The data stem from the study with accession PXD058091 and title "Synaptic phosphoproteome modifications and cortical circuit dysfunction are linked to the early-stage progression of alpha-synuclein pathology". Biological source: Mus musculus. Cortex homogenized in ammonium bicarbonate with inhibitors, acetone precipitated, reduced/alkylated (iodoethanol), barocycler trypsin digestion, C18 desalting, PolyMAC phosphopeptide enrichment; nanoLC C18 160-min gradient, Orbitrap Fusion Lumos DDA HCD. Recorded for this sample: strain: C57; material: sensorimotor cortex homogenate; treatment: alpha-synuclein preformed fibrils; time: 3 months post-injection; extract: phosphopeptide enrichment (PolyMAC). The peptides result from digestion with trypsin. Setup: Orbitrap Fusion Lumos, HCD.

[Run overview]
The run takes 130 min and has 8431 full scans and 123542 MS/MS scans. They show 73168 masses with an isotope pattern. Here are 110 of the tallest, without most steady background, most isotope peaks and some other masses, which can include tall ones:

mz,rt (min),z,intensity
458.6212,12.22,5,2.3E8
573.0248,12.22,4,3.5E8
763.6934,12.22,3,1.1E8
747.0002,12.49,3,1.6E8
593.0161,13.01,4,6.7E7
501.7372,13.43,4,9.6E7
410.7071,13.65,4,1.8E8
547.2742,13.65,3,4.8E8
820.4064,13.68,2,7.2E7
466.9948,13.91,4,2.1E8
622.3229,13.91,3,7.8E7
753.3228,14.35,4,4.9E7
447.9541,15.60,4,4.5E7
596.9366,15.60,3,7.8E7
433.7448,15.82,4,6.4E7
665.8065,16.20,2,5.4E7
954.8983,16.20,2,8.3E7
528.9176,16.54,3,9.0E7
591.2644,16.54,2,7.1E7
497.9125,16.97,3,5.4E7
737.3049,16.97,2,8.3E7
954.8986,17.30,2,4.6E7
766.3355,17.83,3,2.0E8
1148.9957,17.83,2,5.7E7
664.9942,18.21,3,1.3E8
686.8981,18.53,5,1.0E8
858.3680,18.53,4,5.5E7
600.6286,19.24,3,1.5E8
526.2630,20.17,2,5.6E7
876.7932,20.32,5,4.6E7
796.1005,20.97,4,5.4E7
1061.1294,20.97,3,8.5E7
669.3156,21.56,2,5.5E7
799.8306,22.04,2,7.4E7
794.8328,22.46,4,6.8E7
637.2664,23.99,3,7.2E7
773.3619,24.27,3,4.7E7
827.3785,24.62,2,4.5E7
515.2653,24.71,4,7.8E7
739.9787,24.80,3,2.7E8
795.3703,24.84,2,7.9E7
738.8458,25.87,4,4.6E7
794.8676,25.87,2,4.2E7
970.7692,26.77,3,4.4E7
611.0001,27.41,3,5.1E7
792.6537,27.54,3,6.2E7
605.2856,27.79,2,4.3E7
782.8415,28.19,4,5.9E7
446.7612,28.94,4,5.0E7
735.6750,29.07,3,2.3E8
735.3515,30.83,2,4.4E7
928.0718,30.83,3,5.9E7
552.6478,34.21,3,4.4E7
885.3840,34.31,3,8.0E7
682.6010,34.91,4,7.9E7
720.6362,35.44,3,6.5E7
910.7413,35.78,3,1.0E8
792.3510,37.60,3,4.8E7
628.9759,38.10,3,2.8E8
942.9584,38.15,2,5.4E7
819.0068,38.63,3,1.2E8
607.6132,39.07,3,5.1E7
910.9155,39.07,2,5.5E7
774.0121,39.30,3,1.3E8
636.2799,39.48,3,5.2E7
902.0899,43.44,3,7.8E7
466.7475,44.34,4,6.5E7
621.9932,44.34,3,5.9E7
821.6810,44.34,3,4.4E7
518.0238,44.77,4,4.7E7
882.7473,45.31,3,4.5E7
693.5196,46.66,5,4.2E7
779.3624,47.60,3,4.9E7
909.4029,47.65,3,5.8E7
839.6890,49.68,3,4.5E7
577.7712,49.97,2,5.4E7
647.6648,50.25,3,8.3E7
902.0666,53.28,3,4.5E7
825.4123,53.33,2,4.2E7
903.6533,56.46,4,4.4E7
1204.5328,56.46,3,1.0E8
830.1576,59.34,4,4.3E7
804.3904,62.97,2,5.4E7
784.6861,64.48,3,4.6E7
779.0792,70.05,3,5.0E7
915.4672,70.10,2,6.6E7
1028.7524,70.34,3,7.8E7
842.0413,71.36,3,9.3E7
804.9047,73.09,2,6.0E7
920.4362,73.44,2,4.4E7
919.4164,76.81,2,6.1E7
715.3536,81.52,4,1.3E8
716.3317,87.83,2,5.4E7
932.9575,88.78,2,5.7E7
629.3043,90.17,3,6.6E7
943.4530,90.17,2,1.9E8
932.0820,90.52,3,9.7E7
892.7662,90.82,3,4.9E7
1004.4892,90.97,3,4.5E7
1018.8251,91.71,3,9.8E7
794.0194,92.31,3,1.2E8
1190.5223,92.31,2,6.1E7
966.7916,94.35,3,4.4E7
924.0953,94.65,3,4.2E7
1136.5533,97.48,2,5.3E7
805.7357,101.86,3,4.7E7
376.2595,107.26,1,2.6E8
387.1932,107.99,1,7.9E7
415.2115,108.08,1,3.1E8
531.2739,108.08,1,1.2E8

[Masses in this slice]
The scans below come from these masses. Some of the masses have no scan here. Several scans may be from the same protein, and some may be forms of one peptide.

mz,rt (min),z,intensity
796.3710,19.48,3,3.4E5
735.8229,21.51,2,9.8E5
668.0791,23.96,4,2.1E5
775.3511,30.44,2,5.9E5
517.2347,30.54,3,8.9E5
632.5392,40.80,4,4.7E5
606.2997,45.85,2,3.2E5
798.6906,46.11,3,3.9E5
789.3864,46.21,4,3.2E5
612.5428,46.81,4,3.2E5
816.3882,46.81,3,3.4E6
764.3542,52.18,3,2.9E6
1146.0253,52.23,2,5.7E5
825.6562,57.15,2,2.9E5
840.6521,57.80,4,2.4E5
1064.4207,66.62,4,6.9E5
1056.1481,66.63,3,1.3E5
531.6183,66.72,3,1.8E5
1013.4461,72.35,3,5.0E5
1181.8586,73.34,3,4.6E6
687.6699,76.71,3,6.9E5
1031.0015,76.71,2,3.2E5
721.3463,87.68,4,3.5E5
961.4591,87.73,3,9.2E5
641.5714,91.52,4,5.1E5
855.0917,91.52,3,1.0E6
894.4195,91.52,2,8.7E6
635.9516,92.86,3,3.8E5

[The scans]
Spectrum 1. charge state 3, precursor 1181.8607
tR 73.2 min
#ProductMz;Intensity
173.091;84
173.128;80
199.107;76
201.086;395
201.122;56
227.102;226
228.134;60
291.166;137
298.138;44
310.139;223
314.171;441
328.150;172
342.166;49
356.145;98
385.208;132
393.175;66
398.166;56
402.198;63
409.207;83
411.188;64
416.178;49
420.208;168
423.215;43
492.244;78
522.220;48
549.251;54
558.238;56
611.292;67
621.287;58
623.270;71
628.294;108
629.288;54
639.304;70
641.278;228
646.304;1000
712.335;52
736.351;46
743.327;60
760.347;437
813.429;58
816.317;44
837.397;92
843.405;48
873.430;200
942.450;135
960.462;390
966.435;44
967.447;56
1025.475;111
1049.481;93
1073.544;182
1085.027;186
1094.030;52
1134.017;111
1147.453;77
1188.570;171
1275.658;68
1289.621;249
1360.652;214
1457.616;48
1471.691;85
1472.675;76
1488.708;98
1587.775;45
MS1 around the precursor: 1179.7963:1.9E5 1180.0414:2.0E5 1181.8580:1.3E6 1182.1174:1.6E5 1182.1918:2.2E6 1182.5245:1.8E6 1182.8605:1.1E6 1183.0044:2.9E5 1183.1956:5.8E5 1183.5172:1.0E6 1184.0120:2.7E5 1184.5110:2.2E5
Assignments:
m/z 291.166: y3 +GSK
m/z 420.208: y4 +E
m/z 549.251: y5 +E
m/z 646.304: y6 +P
m/z 760.347: y7 +N
m/z 873.430: y8 +L
m/z 960.462: y9 +S
m/z 1073.544: y10 +L
m/z 1188.570: y11 +D
m/z 1289.621: y12 +T
m/z 1360.652: y13 +A
m/z 1488.708: y14 +Q
m/z 1587.775: y15 +V
m/z 201.086: b2 +AE
m/z 314.171: b3 +L
m/z 385.208: b4 +A
m/z 402.198: y4-18
m/z 628.294: y6-18
m/z 743.327: y7-17
m/z 1471.691: y14-17
m/z 736.351: y14-17^2
m/z 1025.475: b10-98
m/z 173.091: a2
m/z 173.128: int TV-28
m/z 199.107: int PE-28
m/z 201.122: int TV
m/z 227.102: int PE
m/z 228.134: int VQ
m/z 298.138: int APE
m/z 310.139: int PET-18
m/z 328.150: int PET
m/z 356.145: int PEE
m/z 416.178: int QATD
m/z 558.238: int PETTE
Candidate: AELAPETTET[Phospho]PVET[Phospho]PETVQATDLSLNPEEGSK
Chance of being right: 50%
Lower-ranked matches: AELAPETT[Phospho]ETPVET[Phospho]PETVQATDLSLNPEEGSK - 20%; AELAPET[Phospho]TETPVET[Phospho]PETVQATDLSLNPEEGSK - 15%
Protein: Proline-rich transmembrane protein 2 (Prrt2, E9PUL5)

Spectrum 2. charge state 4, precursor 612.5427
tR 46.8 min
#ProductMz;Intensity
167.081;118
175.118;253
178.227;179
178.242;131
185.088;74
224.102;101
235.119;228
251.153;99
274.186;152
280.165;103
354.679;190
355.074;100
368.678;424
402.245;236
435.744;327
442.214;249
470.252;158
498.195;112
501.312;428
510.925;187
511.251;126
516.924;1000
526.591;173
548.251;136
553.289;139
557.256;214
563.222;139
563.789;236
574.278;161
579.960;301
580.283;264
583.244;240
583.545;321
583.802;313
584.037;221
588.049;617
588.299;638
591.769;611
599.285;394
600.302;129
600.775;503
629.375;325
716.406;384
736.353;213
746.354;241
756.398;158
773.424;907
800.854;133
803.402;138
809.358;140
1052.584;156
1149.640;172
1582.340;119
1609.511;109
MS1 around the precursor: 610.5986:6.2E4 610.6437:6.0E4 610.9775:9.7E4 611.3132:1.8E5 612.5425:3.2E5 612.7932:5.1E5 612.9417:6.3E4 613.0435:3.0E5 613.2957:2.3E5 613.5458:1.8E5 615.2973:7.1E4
Assignments:
m/z 175.118: y1 +R
m/z 274.186: y2 +V
m/z 402.245: y3 +Q
m/z 501.312: y4 +V
m/z 629.375: y5 +Q
m/z 716.406: y6 +S
m/z 773.424: y7 +G
m/z 435.744: y8^2 +P
m/z 599.285: b6
m/z 736.353: b7 +H
m/z 368.678: b7^2
m/z 442.214: b8^2 +F
m/z 557.256: b10^2 +TE
m/z 600.775: b11^2 +S
m/z 756.398: y7-17
m/z 470.252: y9-98^2
m/z 1052.584: y10-98
m/z 1149.640: y11-98
m/z 548.251: b10-18^2
m/z 591.769: b11-18^2
m/z 588.049: precursor-98^4
m/z 588.299: precursor-98^4 isotope
Candidate: RGAQADHFTESPLS[Phospho]PGSQVQVR
Chance of being right: 98%
Protein: Alanyl-tRNA editing protein Aarsd1 (Aarsd1, Q3THG9)

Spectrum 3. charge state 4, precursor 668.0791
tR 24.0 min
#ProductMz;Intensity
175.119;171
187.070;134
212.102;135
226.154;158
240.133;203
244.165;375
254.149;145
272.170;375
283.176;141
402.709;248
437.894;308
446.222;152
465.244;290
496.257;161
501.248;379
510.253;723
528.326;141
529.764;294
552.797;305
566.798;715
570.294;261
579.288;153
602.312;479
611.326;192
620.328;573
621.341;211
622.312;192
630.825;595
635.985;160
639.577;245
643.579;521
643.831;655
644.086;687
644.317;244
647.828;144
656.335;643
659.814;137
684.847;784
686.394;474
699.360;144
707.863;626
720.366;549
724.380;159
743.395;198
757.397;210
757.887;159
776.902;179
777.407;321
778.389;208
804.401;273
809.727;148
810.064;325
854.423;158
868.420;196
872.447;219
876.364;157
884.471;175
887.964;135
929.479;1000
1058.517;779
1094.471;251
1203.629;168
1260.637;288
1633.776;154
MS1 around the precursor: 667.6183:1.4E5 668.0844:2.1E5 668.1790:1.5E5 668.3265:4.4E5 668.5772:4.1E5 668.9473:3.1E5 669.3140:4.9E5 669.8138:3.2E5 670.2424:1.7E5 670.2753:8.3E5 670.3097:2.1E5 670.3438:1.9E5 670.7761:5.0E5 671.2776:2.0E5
Assignments:
m/z 175.119: y1 +R
m/z 272.170: y2 +P
m/z 528.326: y4 +QK
m/z 686.394: y6 +GT
m/z 872.447: y8 +GE
m/z 929.479: y9 +G
m/z 465.244: y9^2
m/z 1058.517: y10 +E
m/z 529.764: y10^2
m/z 656.335: y13^2 +PGV
m/z 437.894: y13^3
m/z 684.847: y14^2 +G
m/z 720.366: y15^2 +A
m/z 776.902: y16^2 +L
m/z 570.294: y11-18^2
m/z 647.828: y13-17^2
m/z 240.133: b3-98
m/z 620.328: b6-98
m/z 804.401: b8-98
m/z 402.709: b8-98^2
m/z 446.222: b9-98^2
m/z 510.253: b10-98^2
m/z 566.798: b11-98^2
m/z 1203.629: b12-98
m/z 602.312: b12-98^2
m/z 1260.637: b13-98
m/z 630.825: b13-98^2
m/z 707.863: b15-98^2
m/z 757.397: b16-98^2
m/z 643.579: precursor-98^4
m/z 187.070: int EG
m/z 212.102: int GPG
m/z 226.154: int KP
m/z 254.149: int PGV
m/z 643.831: precursor-98^4 isotope
m/z 644.086: precursor-98^4 2nd isotope
m/z 777.407: y16^2 isotope
Candidate: GS[Phospho]LSRHPSSQLAGPGVEGGEGTQKPR
Chance of being right: 65%
Lower-ranked matches: GSLS[Phospho]RHPSSQLAGPGVEGGEGTQKPR - 25%
Protein: Proline-rich transmembrane protein 2 (Prrt2, E9PUL5)

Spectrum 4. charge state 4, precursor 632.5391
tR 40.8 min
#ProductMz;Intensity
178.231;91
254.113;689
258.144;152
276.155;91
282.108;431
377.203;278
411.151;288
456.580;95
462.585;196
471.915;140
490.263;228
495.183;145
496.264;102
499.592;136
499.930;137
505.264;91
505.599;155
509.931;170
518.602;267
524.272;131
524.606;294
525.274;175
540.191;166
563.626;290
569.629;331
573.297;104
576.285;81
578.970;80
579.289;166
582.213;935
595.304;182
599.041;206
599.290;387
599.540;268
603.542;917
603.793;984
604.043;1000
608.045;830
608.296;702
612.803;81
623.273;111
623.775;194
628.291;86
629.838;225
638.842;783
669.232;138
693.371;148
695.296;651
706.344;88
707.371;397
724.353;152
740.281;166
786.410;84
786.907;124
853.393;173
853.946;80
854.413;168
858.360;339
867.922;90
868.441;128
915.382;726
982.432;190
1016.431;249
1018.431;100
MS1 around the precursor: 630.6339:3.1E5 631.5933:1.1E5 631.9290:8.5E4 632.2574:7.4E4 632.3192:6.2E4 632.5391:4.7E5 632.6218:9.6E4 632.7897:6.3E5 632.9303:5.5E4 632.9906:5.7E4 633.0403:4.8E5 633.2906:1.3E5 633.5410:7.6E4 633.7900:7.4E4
Assignments:
m/z 495.183: y3 +C[Carbamidomethyl]C[Carbamidomethyl]R
m/z 582.213: y4 +S
m/z 695.296: y5 +L
m/z 858.360: y6 +Y
m/z 915.382: y7 +G
m/z 1016.431: y8 +T
m/z 853.393: y14^2
m/z 505.264: b9-98^2
m/z 638.842: b12-98^2
m/z 707.371: b13-98^2
m/z 786.410: b15-98^2
m/z 608.045: precursor-98^4
m/z 608.296: precursor-98^4 isotope
m/z 786.907: b15-98^2 isotope
Candidate: EGNVRVS[Phospho]RELPGHTGYLSC[Carbamidomethyl]C[Carbamidomethyl]R
Chance of being right: 90%
Protein: Guanine nucleotide-binding protein G(I)/G(S)/G(T) subunit beta-2 (Gnb2, P62880) (or a close relative)

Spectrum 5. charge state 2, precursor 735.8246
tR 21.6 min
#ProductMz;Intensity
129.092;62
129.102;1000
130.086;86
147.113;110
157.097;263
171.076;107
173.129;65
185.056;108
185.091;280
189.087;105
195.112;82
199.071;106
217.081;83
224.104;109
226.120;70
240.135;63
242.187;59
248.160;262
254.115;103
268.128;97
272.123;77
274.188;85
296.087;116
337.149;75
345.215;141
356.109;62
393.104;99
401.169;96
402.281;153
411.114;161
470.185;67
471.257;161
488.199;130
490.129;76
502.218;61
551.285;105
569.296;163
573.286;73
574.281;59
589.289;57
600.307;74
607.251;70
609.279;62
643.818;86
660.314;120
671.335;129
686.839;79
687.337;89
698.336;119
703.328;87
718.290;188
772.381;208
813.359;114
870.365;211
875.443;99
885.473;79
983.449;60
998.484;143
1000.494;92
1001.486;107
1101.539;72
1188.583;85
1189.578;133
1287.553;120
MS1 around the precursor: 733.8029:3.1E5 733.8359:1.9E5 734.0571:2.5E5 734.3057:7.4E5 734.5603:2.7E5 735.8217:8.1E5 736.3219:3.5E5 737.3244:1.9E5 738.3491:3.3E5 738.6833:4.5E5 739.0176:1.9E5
Assignments:
m/z 147.113: y1 +K
m/z 248.160: y2 +T
m/z 345.215: y3 +P
m/z 870.365: y8
m/z 983.449: y9 +I
m/z 185.091: b2 +SP
m/z 272.123: b3 +S
m/z 488.199: b5 +TD
m/z 129.102: y1-18
m/z 130.086: y1-17
m/z 471.257: y5-98
m/z 600.307: y6-98
m/z 671.335: y7-98
m/z 772.381: y8-98
m/z 885.473: y9-98
m/z 1000.494: y10-98
m/z 1101.539: y11-98
m/z 551.285: y11-98^2
m/z 1188.583: y12-98
m/z 254.115: b3-18
m/z 470.185: b5-18
m/z 157.097: a2
m/z 686.839: precursor-98^2
m/z 401.169: int PSTD
m/z 687.337: precursor-98^2 isotope
Candidate: SPSTDITAEGS[Phospho]PTK
Chance of being right: 99%
Protein: Potassium voltage-gated channel subfamily KQT member 5 (Kcnq5, Q9JK45)

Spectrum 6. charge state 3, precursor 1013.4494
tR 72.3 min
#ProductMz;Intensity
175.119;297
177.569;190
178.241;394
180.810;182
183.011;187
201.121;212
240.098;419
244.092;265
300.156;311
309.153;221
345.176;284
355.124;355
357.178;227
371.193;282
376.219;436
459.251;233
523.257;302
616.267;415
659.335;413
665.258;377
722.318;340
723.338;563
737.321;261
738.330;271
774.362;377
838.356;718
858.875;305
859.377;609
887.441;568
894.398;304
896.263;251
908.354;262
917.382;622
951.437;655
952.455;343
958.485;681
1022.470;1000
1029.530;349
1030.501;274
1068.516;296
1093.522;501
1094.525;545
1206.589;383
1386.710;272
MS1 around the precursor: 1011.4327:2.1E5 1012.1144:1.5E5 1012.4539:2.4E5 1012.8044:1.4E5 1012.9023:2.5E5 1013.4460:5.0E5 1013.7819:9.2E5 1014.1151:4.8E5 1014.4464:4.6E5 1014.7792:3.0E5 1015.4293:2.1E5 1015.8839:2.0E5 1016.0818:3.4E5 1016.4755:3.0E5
Assignments:
m/z 376.219: y3 +TQK
m/z 523.257: y4 +M[Oxidation]
m/z 723.338: y6 +AE
m/z 838.356: y7 +D
m/z 951.437: y8 +L
m/z 1022.470: y9 +A
m/z 1093.522: y10 +A
m/z 1206.589: y11 +L
m/z 345.176: b3 +KSE
m/z 908.354: b8
m/z 659.335: y6-64
m/z 774.362: y7-64
m/z 887.441: y8-64
m/z 958.485: y9-64
m/z 665.258: b13-18^2
m/z 300.156: int DLA
m/z 357.178: int QDL
m/z 371.193: int IEQ
m/z 1094.525: y10 isotope
Candidate: KSEPSS[Phospho]PDHGSSAIEQDLAALDAEM[Oxidation]TQK
Chance of being right: 50%
Lower-ranked matches: KSEPS[Phospho]SPDHGSSAIEQDLAALDAEM[Oxidation]TQK - 20%; KSEPSSPDHGSS[Phospho]AIEQDLAALDAEM[Oxidation]TQK - 10%; KSEPSSPDHGS[Phospho]SAIEQDLAALDAEM[Oxidation]TQK - 10%
Protein: 1-phosphatidylinositol 4,5-bisphosphate phosphodiesterase beta-1 (Plcb1, Q9Z1B3)

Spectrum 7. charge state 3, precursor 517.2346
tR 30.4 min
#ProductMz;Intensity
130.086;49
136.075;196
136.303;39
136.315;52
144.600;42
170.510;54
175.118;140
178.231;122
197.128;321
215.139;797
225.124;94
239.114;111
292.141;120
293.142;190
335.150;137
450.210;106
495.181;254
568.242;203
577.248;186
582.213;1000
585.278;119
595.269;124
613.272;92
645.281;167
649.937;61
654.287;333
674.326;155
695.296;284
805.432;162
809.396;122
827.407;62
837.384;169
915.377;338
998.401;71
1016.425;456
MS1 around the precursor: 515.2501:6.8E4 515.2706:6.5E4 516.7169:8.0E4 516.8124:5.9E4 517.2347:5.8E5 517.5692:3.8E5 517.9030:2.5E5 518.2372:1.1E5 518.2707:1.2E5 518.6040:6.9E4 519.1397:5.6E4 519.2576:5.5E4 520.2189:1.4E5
Compared with scan 4, this peptide measures about 977.45 Da lighter. Recurring here: scan 4's y3, y4, y5, y7 and y8.
Assignments:
m/z 175.118: y1 +R
m/z 335.150: y2 +C[Carbamidomethyl]
m/z 495.181: y3 +C[Carbamidomethyl]
m/z 582.213: y4 +S
m/z 695.296: y5 +L
m/z 915.377: y7 +GY
m/z 1016.425: y8 +T
m/z 577.248: y9^2 +H
m/z 654.287: y11^2 +PG
m/z 568.242: y9-18^2
m/z 645.281: y11-18^2
m/z 225.124: b2-18
m/z 674.326: b7-18
m/z 837.384: b8-18
m/z 215.139: a2
m/z 239.114: int HT
m/z 292.141: int PGH
m/z 450.210: int PGHTG
m/z 613.272: int PGHTGY
m/z 136.075: imm Y
Candidate: ELPGHTGYLSC[Carbamidomethyl]C[Carbamidomethyl]R
Chance of being right: 99%
Protein: Guanine nucleotide-binding protein G(I)/G(S)/G(T) subunit beta-2 (Gnb2, P62880) (or a close relative)

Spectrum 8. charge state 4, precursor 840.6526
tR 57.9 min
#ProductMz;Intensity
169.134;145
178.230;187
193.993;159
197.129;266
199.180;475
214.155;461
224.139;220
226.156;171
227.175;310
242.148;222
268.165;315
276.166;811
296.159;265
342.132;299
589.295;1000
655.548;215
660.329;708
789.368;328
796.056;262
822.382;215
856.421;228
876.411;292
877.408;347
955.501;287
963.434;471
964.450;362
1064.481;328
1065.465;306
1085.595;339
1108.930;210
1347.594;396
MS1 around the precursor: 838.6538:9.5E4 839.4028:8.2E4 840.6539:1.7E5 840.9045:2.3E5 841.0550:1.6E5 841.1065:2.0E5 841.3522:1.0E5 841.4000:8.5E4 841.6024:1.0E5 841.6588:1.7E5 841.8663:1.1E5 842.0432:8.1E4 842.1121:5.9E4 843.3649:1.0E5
Assignments:
m/z 276.166: y2 +TR
m/z 589.295: y5 +PSE
m/z 660.329: y6 +A
m/z 789.368: y7 +E
m/z 876.411: y8 +S
m/z 963.434: y9 +S
m/z 1064.481: y10 +T
m/z 1347.594: y13 +PGE
m/z 242.148: b2 +QL
m/z 955.501: b9
m/z 224.139: b2-18
m/z 296.159: b3-17
m/z 214.155: a2
Candidate: QLAALTLEDEEEVKKEADPGETSSEAPSETR
Chance of being right: 90%
Protein: 1-phosphatidylinositol 4,5-bisphosphate phosphodiesterase beta-1 (Plcb1, Q9Z1B3)

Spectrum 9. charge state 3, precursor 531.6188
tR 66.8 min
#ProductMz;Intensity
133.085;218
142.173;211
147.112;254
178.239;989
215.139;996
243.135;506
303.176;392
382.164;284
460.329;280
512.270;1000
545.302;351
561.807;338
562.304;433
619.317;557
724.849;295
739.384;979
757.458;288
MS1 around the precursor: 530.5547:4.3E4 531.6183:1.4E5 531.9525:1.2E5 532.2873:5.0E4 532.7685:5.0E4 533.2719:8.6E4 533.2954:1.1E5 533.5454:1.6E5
Assignments:
m/z 303.176: y2 +QR
m/z 545.302: y4 +LE
m/z 739.384: y6 +GH
m/z 512.270: y9^2 +GNI
m/z 561.807: y10^2 +V
m/z 619.317: y11^2 +D
m/z 243.135: b2 +EL
m/z 215.139: a2
m/z 562.304: y10^2 isotope
Candidate: ELLDVGNIGHLEQR
Chance of being right: 99%
Protein: 1-phosphatidylinositol 4,5-bisphosphate phosphodiesterase beta-1 (Plcb1, Q9Z1B3)

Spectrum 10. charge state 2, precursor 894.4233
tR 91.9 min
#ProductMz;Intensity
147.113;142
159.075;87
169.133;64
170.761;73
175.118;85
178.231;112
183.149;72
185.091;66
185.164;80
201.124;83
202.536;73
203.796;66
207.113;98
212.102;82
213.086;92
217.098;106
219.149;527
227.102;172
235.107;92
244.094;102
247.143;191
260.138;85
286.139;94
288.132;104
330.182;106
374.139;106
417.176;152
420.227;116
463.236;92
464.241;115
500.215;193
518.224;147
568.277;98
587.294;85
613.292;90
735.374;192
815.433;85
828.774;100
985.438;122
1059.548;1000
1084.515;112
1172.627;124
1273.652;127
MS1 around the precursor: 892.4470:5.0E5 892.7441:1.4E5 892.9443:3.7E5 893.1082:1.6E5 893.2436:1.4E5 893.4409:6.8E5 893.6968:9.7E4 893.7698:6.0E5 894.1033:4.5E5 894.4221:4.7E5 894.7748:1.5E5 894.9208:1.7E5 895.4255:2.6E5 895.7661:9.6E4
Assignments:
m/z 147.113: y1 +K
m/z 420.227: y3 +C[Carbamidomethyl]L
m/z 735.374: y6 +SDL
m/z 1059.548: y9 +PNI
m/z 1172.627: y10 +L
m/z 288.132: b3-98
m/z 417.176: b4-98
m/z 518.224: b5-98
Candidate: AS[Phospho]FETLPNISDLC[Carbamidomethyl]LK
Chance of being right: 55%
Lower-ranked matches: ASFET[Phospho]LPNISDLC[Carbamidomethyl]LK - 45%
Protein: Mitochondrial fission regulator 1-like (Mtfr1l, Q9CWE0)

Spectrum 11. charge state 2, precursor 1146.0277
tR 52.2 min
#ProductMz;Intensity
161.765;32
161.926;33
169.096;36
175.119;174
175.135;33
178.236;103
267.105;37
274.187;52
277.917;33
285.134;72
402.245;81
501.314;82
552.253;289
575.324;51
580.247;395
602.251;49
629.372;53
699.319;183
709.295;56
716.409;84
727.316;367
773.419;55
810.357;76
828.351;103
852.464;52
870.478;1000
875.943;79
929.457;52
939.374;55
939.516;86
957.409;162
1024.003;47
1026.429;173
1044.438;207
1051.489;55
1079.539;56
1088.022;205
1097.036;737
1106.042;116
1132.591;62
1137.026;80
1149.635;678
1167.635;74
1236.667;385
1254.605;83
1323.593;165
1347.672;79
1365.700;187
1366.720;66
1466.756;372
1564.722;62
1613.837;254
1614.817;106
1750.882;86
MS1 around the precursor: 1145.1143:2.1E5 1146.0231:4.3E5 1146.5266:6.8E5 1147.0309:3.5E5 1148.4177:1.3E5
Against scan 2, the neutral mass is about 156.10 Da lighter. Shared peaks include that scan's y1, y2, y3, y4, y5, y6 and y7. Moved by the same mass: that scan's b7 to 580.247 (b6 here).
Assignments:
m/z 175.119: y1 +R
m/z 274.187: y2 +V
m/z 402.245: y3 +Q
m/z 501.314: y4 +V
m/z 629.372: y5 +Q
m/z 716.409: y6 +S
m/z 773.419: y7 +G
m/z 870.478: y8 +P
m/z 1564.722: y14
m/z 580.247: b6
m/z 727.316: b7 +F
m/z 957.409: b9 +TE
m/z 1044.438: b10 +S
m/z 852.464: y8-18
m/z 1149.635: y11-98
m/z 575.324: y11-98^2
m/z 1236.667: y12-98
m/z 1365.700: y13-98
m/z 1466.756: y14-98
m/z 1613.837: y15-98
m/z 1750.882: y16-98
m/z 875.943: y16-98^2
m/z 810.357: b8-18
m/z 1026.429: b10-18
m/z 1323.593: b13-98
m/z 552.253: a6
m/z 699.319: a7
m/z 1097.036: precursor-98^2
m/z 1137.026: precursor-18^2
m/z 285.134: int HF
Candidate: GAQADHFTESPLS[Phospho]PGSQVQVR
Chance of being right: 99%
Protein: Alanyl-tRNA editing protein Aarsd1 (Aarsd1, Q3THG9)

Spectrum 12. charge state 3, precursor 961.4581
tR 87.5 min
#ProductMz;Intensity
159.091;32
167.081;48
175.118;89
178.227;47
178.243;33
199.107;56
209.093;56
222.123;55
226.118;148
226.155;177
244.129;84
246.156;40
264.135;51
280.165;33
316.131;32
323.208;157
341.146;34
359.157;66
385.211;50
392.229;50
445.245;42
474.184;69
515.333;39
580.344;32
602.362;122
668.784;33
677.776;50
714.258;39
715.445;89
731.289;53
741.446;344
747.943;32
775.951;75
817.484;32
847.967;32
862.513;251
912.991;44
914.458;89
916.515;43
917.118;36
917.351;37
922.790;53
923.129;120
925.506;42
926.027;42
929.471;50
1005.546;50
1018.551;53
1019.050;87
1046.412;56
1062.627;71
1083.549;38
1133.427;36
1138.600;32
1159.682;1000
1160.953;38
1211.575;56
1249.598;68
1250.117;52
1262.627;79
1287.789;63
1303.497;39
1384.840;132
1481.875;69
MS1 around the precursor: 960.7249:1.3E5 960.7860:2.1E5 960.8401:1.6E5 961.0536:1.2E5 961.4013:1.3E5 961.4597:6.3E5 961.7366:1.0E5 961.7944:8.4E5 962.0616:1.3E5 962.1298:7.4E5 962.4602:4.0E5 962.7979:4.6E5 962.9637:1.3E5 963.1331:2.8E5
Assignments:
m/z 175.118: y1 +R
m/z 246.156: y2 +A
m/z 515.333: y5 +GVI
m/z 602.362: y6 +S
m/z 715.445: y7 +I
m/z 862.513: y8 +F
m/z 1062.627: y10 +TV
m/z 1159.682: y11 +P
m/z 580.344: y11^2
m/z 1287.789: y12 +K
m/z 1384.840: y13 +P
m/z 1481.875: y14 +P
m/z 741.446: y14^2
m/z 1262.627: y22^2
m/z 244.129: b2 +DK
m/z 359.157: b3 +D
m/z 474.184: b4 +D
m/z 731.289: b6 +QE
m/z 917.351: b7 +W
m/z 1046.412: b8 +E
m/z 1133.427: b9 +S
m/z 775.951: y15-98^2
m/z 226.118: b2-18
m/z 341.146: b3-18
m/z 714.258: b6-17
m/z 1303.497: b11-98
m/z 199.107: int PT
m/z 226.155: int PK
m/z 316.131: int EW
m/z 323.208: int PPK
m/z 445.245: int PTVF
m/z 159.091: imm W
Candidate: DKDDQEWESTS[Phospho]PPKPTVFISGVIAR
Chance of being right: 95%
Protein: Death-associated protein 1 (Dap, Q91XC8)

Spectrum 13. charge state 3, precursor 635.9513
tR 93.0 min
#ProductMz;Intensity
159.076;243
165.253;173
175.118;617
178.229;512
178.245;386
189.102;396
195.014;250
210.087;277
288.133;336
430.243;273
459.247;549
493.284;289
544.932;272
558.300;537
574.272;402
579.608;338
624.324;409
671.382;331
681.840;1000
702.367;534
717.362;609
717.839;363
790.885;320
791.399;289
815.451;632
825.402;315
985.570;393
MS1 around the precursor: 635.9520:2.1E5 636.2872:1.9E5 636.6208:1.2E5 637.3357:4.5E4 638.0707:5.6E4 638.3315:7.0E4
Assignments:
m/z 175.118: y1 +R
m/z 459.247: y3 +FH
m/z 574.272: y4 +D
m/z 702.367: y5 +K
m/z 815.451: y6 +L
m/z 985.570: y8 +GI
m/z 493.284: y8^2
m/z 624.324: y10^2 +MM
m/z 681.840: y11^2 +D
m/z 717.362: y12^2 +A
m/z 790.885: y13^2 +F
m/z 159.076: b2 +AS
m/z 825.402: y14-98^2
Candidate: ASS[Phospho]FADMMGILKDFHR
Chance of being right: 98%
Protein: Mitochondrial fission regulator 1-like (Mtfr1l, Q9CWE0)

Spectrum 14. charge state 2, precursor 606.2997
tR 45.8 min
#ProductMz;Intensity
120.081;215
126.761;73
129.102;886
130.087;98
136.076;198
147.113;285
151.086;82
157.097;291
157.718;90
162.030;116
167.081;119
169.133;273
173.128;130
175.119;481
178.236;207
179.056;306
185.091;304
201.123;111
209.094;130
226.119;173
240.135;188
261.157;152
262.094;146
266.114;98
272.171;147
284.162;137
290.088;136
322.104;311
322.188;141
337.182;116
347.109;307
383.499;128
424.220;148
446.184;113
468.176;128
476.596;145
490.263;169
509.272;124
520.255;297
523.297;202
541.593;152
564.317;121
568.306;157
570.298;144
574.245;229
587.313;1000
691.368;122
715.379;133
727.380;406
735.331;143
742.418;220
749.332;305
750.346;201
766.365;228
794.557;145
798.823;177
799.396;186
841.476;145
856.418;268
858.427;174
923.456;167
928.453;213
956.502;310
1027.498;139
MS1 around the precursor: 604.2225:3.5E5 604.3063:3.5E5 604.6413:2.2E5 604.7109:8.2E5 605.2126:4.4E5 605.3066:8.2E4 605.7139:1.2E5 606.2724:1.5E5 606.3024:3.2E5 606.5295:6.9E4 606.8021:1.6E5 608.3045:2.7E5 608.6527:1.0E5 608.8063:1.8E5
Assignments:
m/z 147.113: y1 +K
m/z 261.157: y2 +N
m/z 424.220: y3 +Y
m/z 799.396: y6 +FVE
m/z 928.453: y7 +E
m/z 1027.498: y8 +V
m/z 185.091: b2 +SP
m/z 284.162: b3 +V
m/z 129.102: y1-18
m/z 130.087: y1-17
m/z 167.081: b2-18
m/z 157.097: a2
m/z 120.081: imm F
m/z 136.076: imm Y
Candidate: SPVEFVEYNK
Chance of being right: 99%
Protein: 1-phosphatidylinositol 4,5-bisphosphate phosphodiesterase beta-1 (Plcb1, Q9Z1B3)

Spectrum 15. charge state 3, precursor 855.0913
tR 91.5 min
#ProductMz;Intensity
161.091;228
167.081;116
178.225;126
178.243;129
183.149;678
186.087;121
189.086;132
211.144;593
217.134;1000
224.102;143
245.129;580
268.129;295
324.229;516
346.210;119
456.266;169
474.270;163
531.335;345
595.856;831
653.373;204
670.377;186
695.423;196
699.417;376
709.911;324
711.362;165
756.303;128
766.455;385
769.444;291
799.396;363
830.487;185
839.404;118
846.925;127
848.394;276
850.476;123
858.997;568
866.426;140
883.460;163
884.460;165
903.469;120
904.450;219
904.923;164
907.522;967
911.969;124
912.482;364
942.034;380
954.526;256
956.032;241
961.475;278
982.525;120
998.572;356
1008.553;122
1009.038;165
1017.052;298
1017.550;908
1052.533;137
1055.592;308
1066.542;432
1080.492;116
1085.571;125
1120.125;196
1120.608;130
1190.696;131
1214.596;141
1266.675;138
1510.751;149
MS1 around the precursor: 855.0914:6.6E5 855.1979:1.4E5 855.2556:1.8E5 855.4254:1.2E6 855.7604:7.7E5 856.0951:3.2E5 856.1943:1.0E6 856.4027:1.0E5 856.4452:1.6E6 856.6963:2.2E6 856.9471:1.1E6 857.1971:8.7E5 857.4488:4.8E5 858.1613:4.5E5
Assignments:
m/z 346.210: y3 +QAK
m/z 474.270: y4 +Q
m/z 699.417: y6 +PK
m/z 866.426: y7 +S[Phospho]
m/z 1080.492: y9 +VD
m/z 189.086: b2 +TS
m/z 848.394: y7-18
m/z 883.460: y8-98
m/z 982.525: y9-98
m/z 911.969: y16-98^2
m/z 1017.052: y18-98^2
m/z 268.129: b3-18
m/z 161.091: a2
m/z 884.460: y8-98 isotope
Candidate: TSPFPILLSFENHVDS[Phospho]PKQQAK
Chance of being right: 90%
Protein: 1-phosphatidylinositol 4,5-bisphosphate phosphodiesterase beta-1 (Plcb1, Q9Z1B3)

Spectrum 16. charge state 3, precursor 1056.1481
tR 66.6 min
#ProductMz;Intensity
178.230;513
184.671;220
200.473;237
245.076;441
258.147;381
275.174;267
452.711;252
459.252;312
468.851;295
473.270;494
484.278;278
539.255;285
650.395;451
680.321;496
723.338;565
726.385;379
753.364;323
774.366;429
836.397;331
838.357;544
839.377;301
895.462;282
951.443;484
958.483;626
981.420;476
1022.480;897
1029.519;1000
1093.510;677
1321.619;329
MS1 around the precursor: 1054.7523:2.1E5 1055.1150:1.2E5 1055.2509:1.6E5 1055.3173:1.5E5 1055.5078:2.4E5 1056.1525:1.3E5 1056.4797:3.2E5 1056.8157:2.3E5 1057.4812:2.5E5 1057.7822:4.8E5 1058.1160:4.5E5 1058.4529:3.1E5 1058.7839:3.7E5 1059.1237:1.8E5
Assignments:
m/z 275.174: y2 +QK
m/z 723.338: y6
m/z 838.357: y7 +D
m/z 951.443: y8 +L
m/z 1022.480: y9 +A
m/z 1093.510: y10 +A
m/z 1321.619: y12 +DL
m/z 473.270: b4
m/z 258.147: y2-17
m/z 459.252: y4-64
m/z 958.483: y9-64
m/z 1029.519: y10-64
m/z 726.385: b7-98
Candidate: KKSEPSS[Phospho]PDHGSSAIEQDLAALDAEM[Oxidation]TQK
Chance of being right: 60%
Lower-ranked matches: KKSEPSSPDHGSS[Phospho]AIEQDLAALDAEM[Oxidation]TQK - 10%; KKSEPS[Phospho]SPDHGSSAIEQDLAALDAEM[Oxidation]TQK - 10%; KKSEPSSPDHGS[Phospho]SAIEQDLAALDAEM[Oxidation]TQK - 10%
Protein: 1-phosphatidylinositol 4,5-bisphosphate phosphodiesterase beta-1 (Plcb1, Q9Z1B3)

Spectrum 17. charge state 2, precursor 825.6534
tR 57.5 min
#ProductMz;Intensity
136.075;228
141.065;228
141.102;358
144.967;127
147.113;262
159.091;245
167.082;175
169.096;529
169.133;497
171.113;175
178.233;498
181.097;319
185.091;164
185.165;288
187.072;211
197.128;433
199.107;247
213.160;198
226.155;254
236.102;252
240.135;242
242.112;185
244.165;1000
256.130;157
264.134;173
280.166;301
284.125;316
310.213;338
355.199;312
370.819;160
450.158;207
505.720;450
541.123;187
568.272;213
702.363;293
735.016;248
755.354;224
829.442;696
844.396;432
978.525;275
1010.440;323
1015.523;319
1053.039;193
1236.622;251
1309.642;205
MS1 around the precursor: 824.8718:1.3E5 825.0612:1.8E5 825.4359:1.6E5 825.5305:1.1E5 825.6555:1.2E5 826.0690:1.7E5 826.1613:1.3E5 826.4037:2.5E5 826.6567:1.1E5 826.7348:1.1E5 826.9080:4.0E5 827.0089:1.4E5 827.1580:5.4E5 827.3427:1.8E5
Assignments: nothing assigned
Candidate: no reliable match

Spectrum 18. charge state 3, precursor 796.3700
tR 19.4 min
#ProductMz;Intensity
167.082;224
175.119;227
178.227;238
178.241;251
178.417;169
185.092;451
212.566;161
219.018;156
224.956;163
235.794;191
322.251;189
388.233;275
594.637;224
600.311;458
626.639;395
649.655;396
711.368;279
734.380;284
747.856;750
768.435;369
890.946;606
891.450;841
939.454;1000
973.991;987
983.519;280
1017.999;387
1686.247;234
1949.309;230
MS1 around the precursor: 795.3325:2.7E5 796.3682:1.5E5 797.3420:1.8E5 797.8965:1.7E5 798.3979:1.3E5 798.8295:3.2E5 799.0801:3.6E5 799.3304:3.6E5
Assignments:
m/z 175.119: y1 +R
m/z 388.233: y3 +VN
m/z 600.311: y5 +PD
m/z 983.519: y9
m/z 734.380: y13^2
m/z 890.946: y16^2 +PSE
m/z 711.368: y6-17
m/z 973.991: y18-98^2
m/z 891.450: y16^2 isotope
Candidate: ASPSPS[Phospho]PSEARQEPASKPDVNR
Chance of being right: 80%
Protein: Proline-rich transmembrane protein 2 (Prrt2, E9PUL5), if the peptide is right

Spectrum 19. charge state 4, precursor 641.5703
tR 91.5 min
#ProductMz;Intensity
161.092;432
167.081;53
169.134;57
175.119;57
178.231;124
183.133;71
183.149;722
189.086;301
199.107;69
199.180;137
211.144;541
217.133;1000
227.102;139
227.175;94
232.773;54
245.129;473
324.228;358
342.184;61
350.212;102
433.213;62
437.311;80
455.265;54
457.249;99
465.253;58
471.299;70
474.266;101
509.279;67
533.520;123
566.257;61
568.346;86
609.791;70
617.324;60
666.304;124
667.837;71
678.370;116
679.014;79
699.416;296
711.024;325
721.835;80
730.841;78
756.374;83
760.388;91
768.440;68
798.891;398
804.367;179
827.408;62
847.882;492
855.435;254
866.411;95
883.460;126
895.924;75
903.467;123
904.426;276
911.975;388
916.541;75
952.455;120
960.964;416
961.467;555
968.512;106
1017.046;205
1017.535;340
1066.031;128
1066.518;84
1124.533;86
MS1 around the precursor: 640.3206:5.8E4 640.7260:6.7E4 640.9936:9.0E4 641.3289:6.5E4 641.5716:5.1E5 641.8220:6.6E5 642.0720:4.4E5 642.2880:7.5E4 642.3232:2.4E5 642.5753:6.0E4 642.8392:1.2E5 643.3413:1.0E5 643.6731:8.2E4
Same neutral mass as scan 15, in a different charge state and at about the same time. Recurring here: that scan's b2, y4, y6 and y7.
Assignments:
m/z 474.266: y4
m/z 699.416: y6 +PK
m/z 350.212: y6^2
m/z 866.411: y7 +S[Phospho]
m/z 666.304: y11^2
m/z 730.841: y12^2 +E
m/z 804.367: y13^2 +F
m/z 847.882: y14^2 +S
m/z 904.426: y15^2 +L
m/z 960.964: y16^2 +L
m/z 1066.031: y18^2 +PI
m/z 711.024: y18^3
m/z 189.086: b2 +TS
m/z 433.213: b4 +PF
m/z 768.440: y7-98
m/z 883.460: y8-98
m/z 617.324: y11-98^2
m/z 721.835: y12-18^2
m/z 798.891: y14-98^2
m/z 855.435: y15-98^2
m/z 895.924: y15-17^2
m/z 911.975: y16-98^2
m/z 952.455: y16-17^2
m/z 968.512: y17-98^2
m/z 1017.046: y18-98^2
m/z 161.092: a2
m/z 183.149: int PI-28
m/z 199.180: int IL-28
m/z 211.144: int PI
m/z 217.133: int PF-28
m/z 227.175: int IL
m/z 245.129: int PF
m/z 324.228: int PIL
m/z 437.311: int PILL
m/z 455.265: int PFPI
m/z 471.299: int FPIL
m/z 568.346: int PFPIL
m/z 961.467: y16^2 isotope
Candidate: TSPFPILLSFENHVDS[Phospho]PKQQAK
Chance of being right: 99%
Protein: 1-phosphatidylinositol 4,5-bisphosphate phosphodiesterase beta-1 (Plcb1, Q9Z1B3)

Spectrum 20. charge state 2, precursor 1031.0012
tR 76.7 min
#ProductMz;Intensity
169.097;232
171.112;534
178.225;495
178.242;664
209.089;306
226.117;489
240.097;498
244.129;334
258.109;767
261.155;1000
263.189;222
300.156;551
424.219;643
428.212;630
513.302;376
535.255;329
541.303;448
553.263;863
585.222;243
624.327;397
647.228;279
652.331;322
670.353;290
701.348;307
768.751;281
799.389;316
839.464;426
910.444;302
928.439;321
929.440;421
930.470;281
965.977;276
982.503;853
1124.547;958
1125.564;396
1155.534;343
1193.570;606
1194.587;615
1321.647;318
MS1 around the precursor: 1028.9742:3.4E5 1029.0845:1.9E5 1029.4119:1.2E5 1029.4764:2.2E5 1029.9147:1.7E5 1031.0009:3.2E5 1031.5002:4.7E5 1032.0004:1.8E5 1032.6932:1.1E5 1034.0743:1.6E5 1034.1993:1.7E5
Relative to scan 14, this peptide measures about 849.40 Da heavier. The peaks in common include scan 14's y2, y3, y6 and y7.
Assignments:
m/z 261.155: y2 +NK
m/z 424.219: y3 +Y
m/z 553.263: y4 +E
m/z 652.331: y5 +V
m/z 799.389: y6 +F
m/z 928.439: y7 +E
m/z 1124.547: y9 +PV
m/z 171.112: b2 +GL
m/z 300.156: b3 +E
m/z 428.212: b4 +Q
m/z 541.303: b5 +L
m/z 244.129: y2-17
m/z 535.255: y4-18
m/z 910.444: y7-18
m/z 1193.570: y10-98
m/z 624.327: b6-18
m/z 839.464: b8-98
m/z 513.302: a5
m/z 240.097: int EQ-18
m/z 258.109: int EQ
m/z 701.348: int PVEFVE
Candidate: GLEQLTKS[Phospho]PVEFVEYNK
Chance of being right: 90%
Lower-ranked matches: GLEQLT[Phospho]KSPVEFVEYNK - 5%
Protein: 1-phosphatidylinositol 4,5-bisphosphate phosphodiesterase beta-1 (Plcb1, Q9Z1B3)

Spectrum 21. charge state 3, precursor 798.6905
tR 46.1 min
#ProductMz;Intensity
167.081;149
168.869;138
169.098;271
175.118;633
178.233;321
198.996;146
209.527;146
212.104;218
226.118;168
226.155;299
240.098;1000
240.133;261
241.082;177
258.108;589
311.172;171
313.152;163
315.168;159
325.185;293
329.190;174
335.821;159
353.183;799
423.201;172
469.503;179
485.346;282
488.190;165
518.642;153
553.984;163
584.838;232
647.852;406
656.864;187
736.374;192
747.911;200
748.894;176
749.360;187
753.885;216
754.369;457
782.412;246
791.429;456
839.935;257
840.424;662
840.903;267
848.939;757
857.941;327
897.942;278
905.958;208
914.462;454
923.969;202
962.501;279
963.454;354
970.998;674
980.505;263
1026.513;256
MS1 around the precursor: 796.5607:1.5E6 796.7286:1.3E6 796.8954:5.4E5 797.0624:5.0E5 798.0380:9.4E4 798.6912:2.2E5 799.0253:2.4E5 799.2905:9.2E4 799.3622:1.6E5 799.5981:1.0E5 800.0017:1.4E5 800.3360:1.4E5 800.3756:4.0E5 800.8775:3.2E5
Assignments: nothing assigned
Candidate: unknown

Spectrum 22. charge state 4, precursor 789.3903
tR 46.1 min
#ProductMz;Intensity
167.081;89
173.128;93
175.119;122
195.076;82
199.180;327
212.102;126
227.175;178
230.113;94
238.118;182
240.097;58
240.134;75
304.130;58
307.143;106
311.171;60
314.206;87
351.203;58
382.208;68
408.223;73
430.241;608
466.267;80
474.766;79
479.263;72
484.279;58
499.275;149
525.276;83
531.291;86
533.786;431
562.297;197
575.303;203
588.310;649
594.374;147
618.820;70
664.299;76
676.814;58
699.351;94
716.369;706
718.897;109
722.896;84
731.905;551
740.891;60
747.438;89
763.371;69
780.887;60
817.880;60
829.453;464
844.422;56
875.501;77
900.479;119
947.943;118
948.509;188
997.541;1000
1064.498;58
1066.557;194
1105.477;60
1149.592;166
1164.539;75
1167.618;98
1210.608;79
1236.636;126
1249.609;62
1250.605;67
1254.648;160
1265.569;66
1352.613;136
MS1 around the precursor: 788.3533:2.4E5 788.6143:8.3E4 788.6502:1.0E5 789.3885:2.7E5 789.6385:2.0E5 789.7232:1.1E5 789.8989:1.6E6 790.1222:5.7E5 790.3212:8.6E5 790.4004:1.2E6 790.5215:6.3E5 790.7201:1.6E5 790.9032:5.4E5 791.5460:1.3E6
Assignments:
m/z 175.119: y1 +R
m/z 594.374: y5
m/z 948.509: y8 +PQE
m/z 474.766: y8^2
m/z 763.371: y13^2
m/z 716.369: y20^3
m/z 1210.608: y10-18
m/z 1249.609: b11-18
m/z 1250.605: b11-17
Candidate: HLEELEEKSATPPPAEPAS[Phospho]LPQEPPKPR
Chance of being right: 20%
Lower-ranked matches: HLEELEEKSAT[Phospho]PPPAEPASLPQEPPKPR - 15%; HLEELEEKS[Phospho]ATPPPAEPASLPQEPPKPR - 5%
Protein: a variant or close relative of Ras GTPase-activating protein-binding protein 2 (G3bp2, P97379), if the peptide is right

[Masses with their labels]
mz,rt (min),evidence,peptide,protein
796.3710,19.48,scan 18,ASPSPS[Phospho]PSEARQEPASKPDVNR (uncertain),"Prrt2, if the peptide is right"
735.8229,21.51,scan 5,SPSTDITAEGS[Phospho]PTK,Kcnq5
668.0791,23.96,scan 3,GS[Phospho]LSRHPSSQLAGPGVEGGEGTQKPR (site uncertain),Prrt2
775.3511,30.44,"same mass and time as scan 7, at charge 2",ELPGHTGYLSC[Carbamidomethyl]C[Carbamidomethyl]R,Gnb2 (or a close relative)
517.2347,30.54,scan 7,ELPGHTGYLSC[Carbamidomethyl]C[Carbamidomethyl]R,Gnb2 (or a close relative)
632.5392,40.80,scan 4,EGNVRVS[Phospho]RELPGHTGYLSC[Carbamidomethyl]C[Carbamidomethyl]R,Gnb2 (or a close relative)
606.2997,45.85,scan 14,SPVEFVEYNK,Plcb1
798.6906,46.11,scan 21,not assigned,-
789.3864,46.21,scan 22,HLEELEEKSATPPPAEPAS[Phospho]LPQEPPKPR (only a guess),"a variant or close relative of G3bp2, if the peptide is right"
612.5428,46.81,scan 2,RGAQADHFTESPLS[Phospho]PGSQVQVR,Aarsd1
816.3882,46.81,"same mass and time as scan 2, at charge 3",RGAQADHFTESPLS[Phospho]PGSQVQVR,Aarsd1
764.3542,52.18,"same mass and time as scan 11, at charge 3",GAQADHFTESPLS[Phospho]PGSQVQVR,Aarsd1
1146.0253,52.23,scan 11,GAQADHFTESPLS[Phospho]PGSQVQVR,Aarsd1
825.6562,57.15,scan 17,not assigned,-
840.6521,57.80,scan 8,QLAALTLEDEEEVKKEADPGETSSEAPSETR,Plcb1
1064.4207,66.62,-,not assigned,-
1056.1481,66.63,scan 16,KKSEPSS[Phospho]PDHGSSAIEQDLAALDAEM[Oxidation]TQK (site uncertain),Plcb1
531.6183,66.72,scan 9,ELLDVGNIGHLEQR,Plcb1
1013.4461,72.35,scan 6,KSEPSS[Phospho]PDHGSSAIEQDLAALDAEM[Oxidation]TQK (site uncertain),Plcb1
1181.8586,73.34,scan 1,AELAPETTET[Phospho]PVET[Phospho]PETVQATDLSLNPEEGSK (site uncertain),Prrt2
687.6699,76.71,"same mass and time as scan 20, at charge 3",GLEQLTKS[Phospho]PVEFVEYNK (site uncertain),Plcb1
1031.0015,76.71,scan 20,GLEQLTKS[Phospho]PVEFVEYNK (site uncertain),Plcb1
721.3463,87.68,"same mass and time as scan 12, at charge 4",DKDDQEWESTS[Phospho]PPKPTVFISGVIAR,Dap
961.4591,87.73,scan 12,DKDDQEWESTS[Phospho]PPKPTVFISGVIAR,Dap
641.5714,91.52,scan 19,TSPFPILLSFENHVDS[Phospho]PKQQAK,Plcb1
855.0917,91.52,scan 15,TSPFPILLSFENHVDS[Phospho]PKQQAK,Plcb1
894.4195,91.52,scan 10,AS[Phospho]FETLPNISDLC[Carbamidomethyl]LK (site uncertain),Mtfr1l
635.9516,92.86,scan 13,ASS[Phospho]FADMMGILKDFHR,Mtfr1l

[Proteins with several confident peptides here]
- Scans 1 and 3: 2 peptides of Proline-rich transmembrane protein 2 (Prrt2, E9PUL5). These scans cover residues 65-96 and 247-272 of its 346 residues. Scan 18 may belong here too.
- Scans 2 and 11: 2 peptides of Alanyl-tRNA editing protein Aarsd1 (Aarsd1, Q3THG9). These scans cover residues 75-96 of its 412 residues.
- Scans 4 and 7: 2 peptides of Guanine nucleotide-binding protein G(I)/G(S)/G(T) subunit beta-2 (Gnb2, P62880). These scans cover residues 130-150 of its 340 residues. Each could also come from a close relative.
- Scans 6, 8, 9, 14, 15, 16, 19 and 20: 7 peptides of 1-phosphatidylinositol 4,5-bisphosphate phosphodiesterase beta-1 (Plcb1, Q9Z1B3). These scans cover residues 88-101, 402-423, 575-591, 826-856 and 976-1004 of its 1216 residues.
- Scans 10 and 13: 2 peptides of Mitochondrial fission regulator 1-like (Mtfr1l, Q9CWE0). These scans cover residues 37-51 and 233-248 of its 289 residues.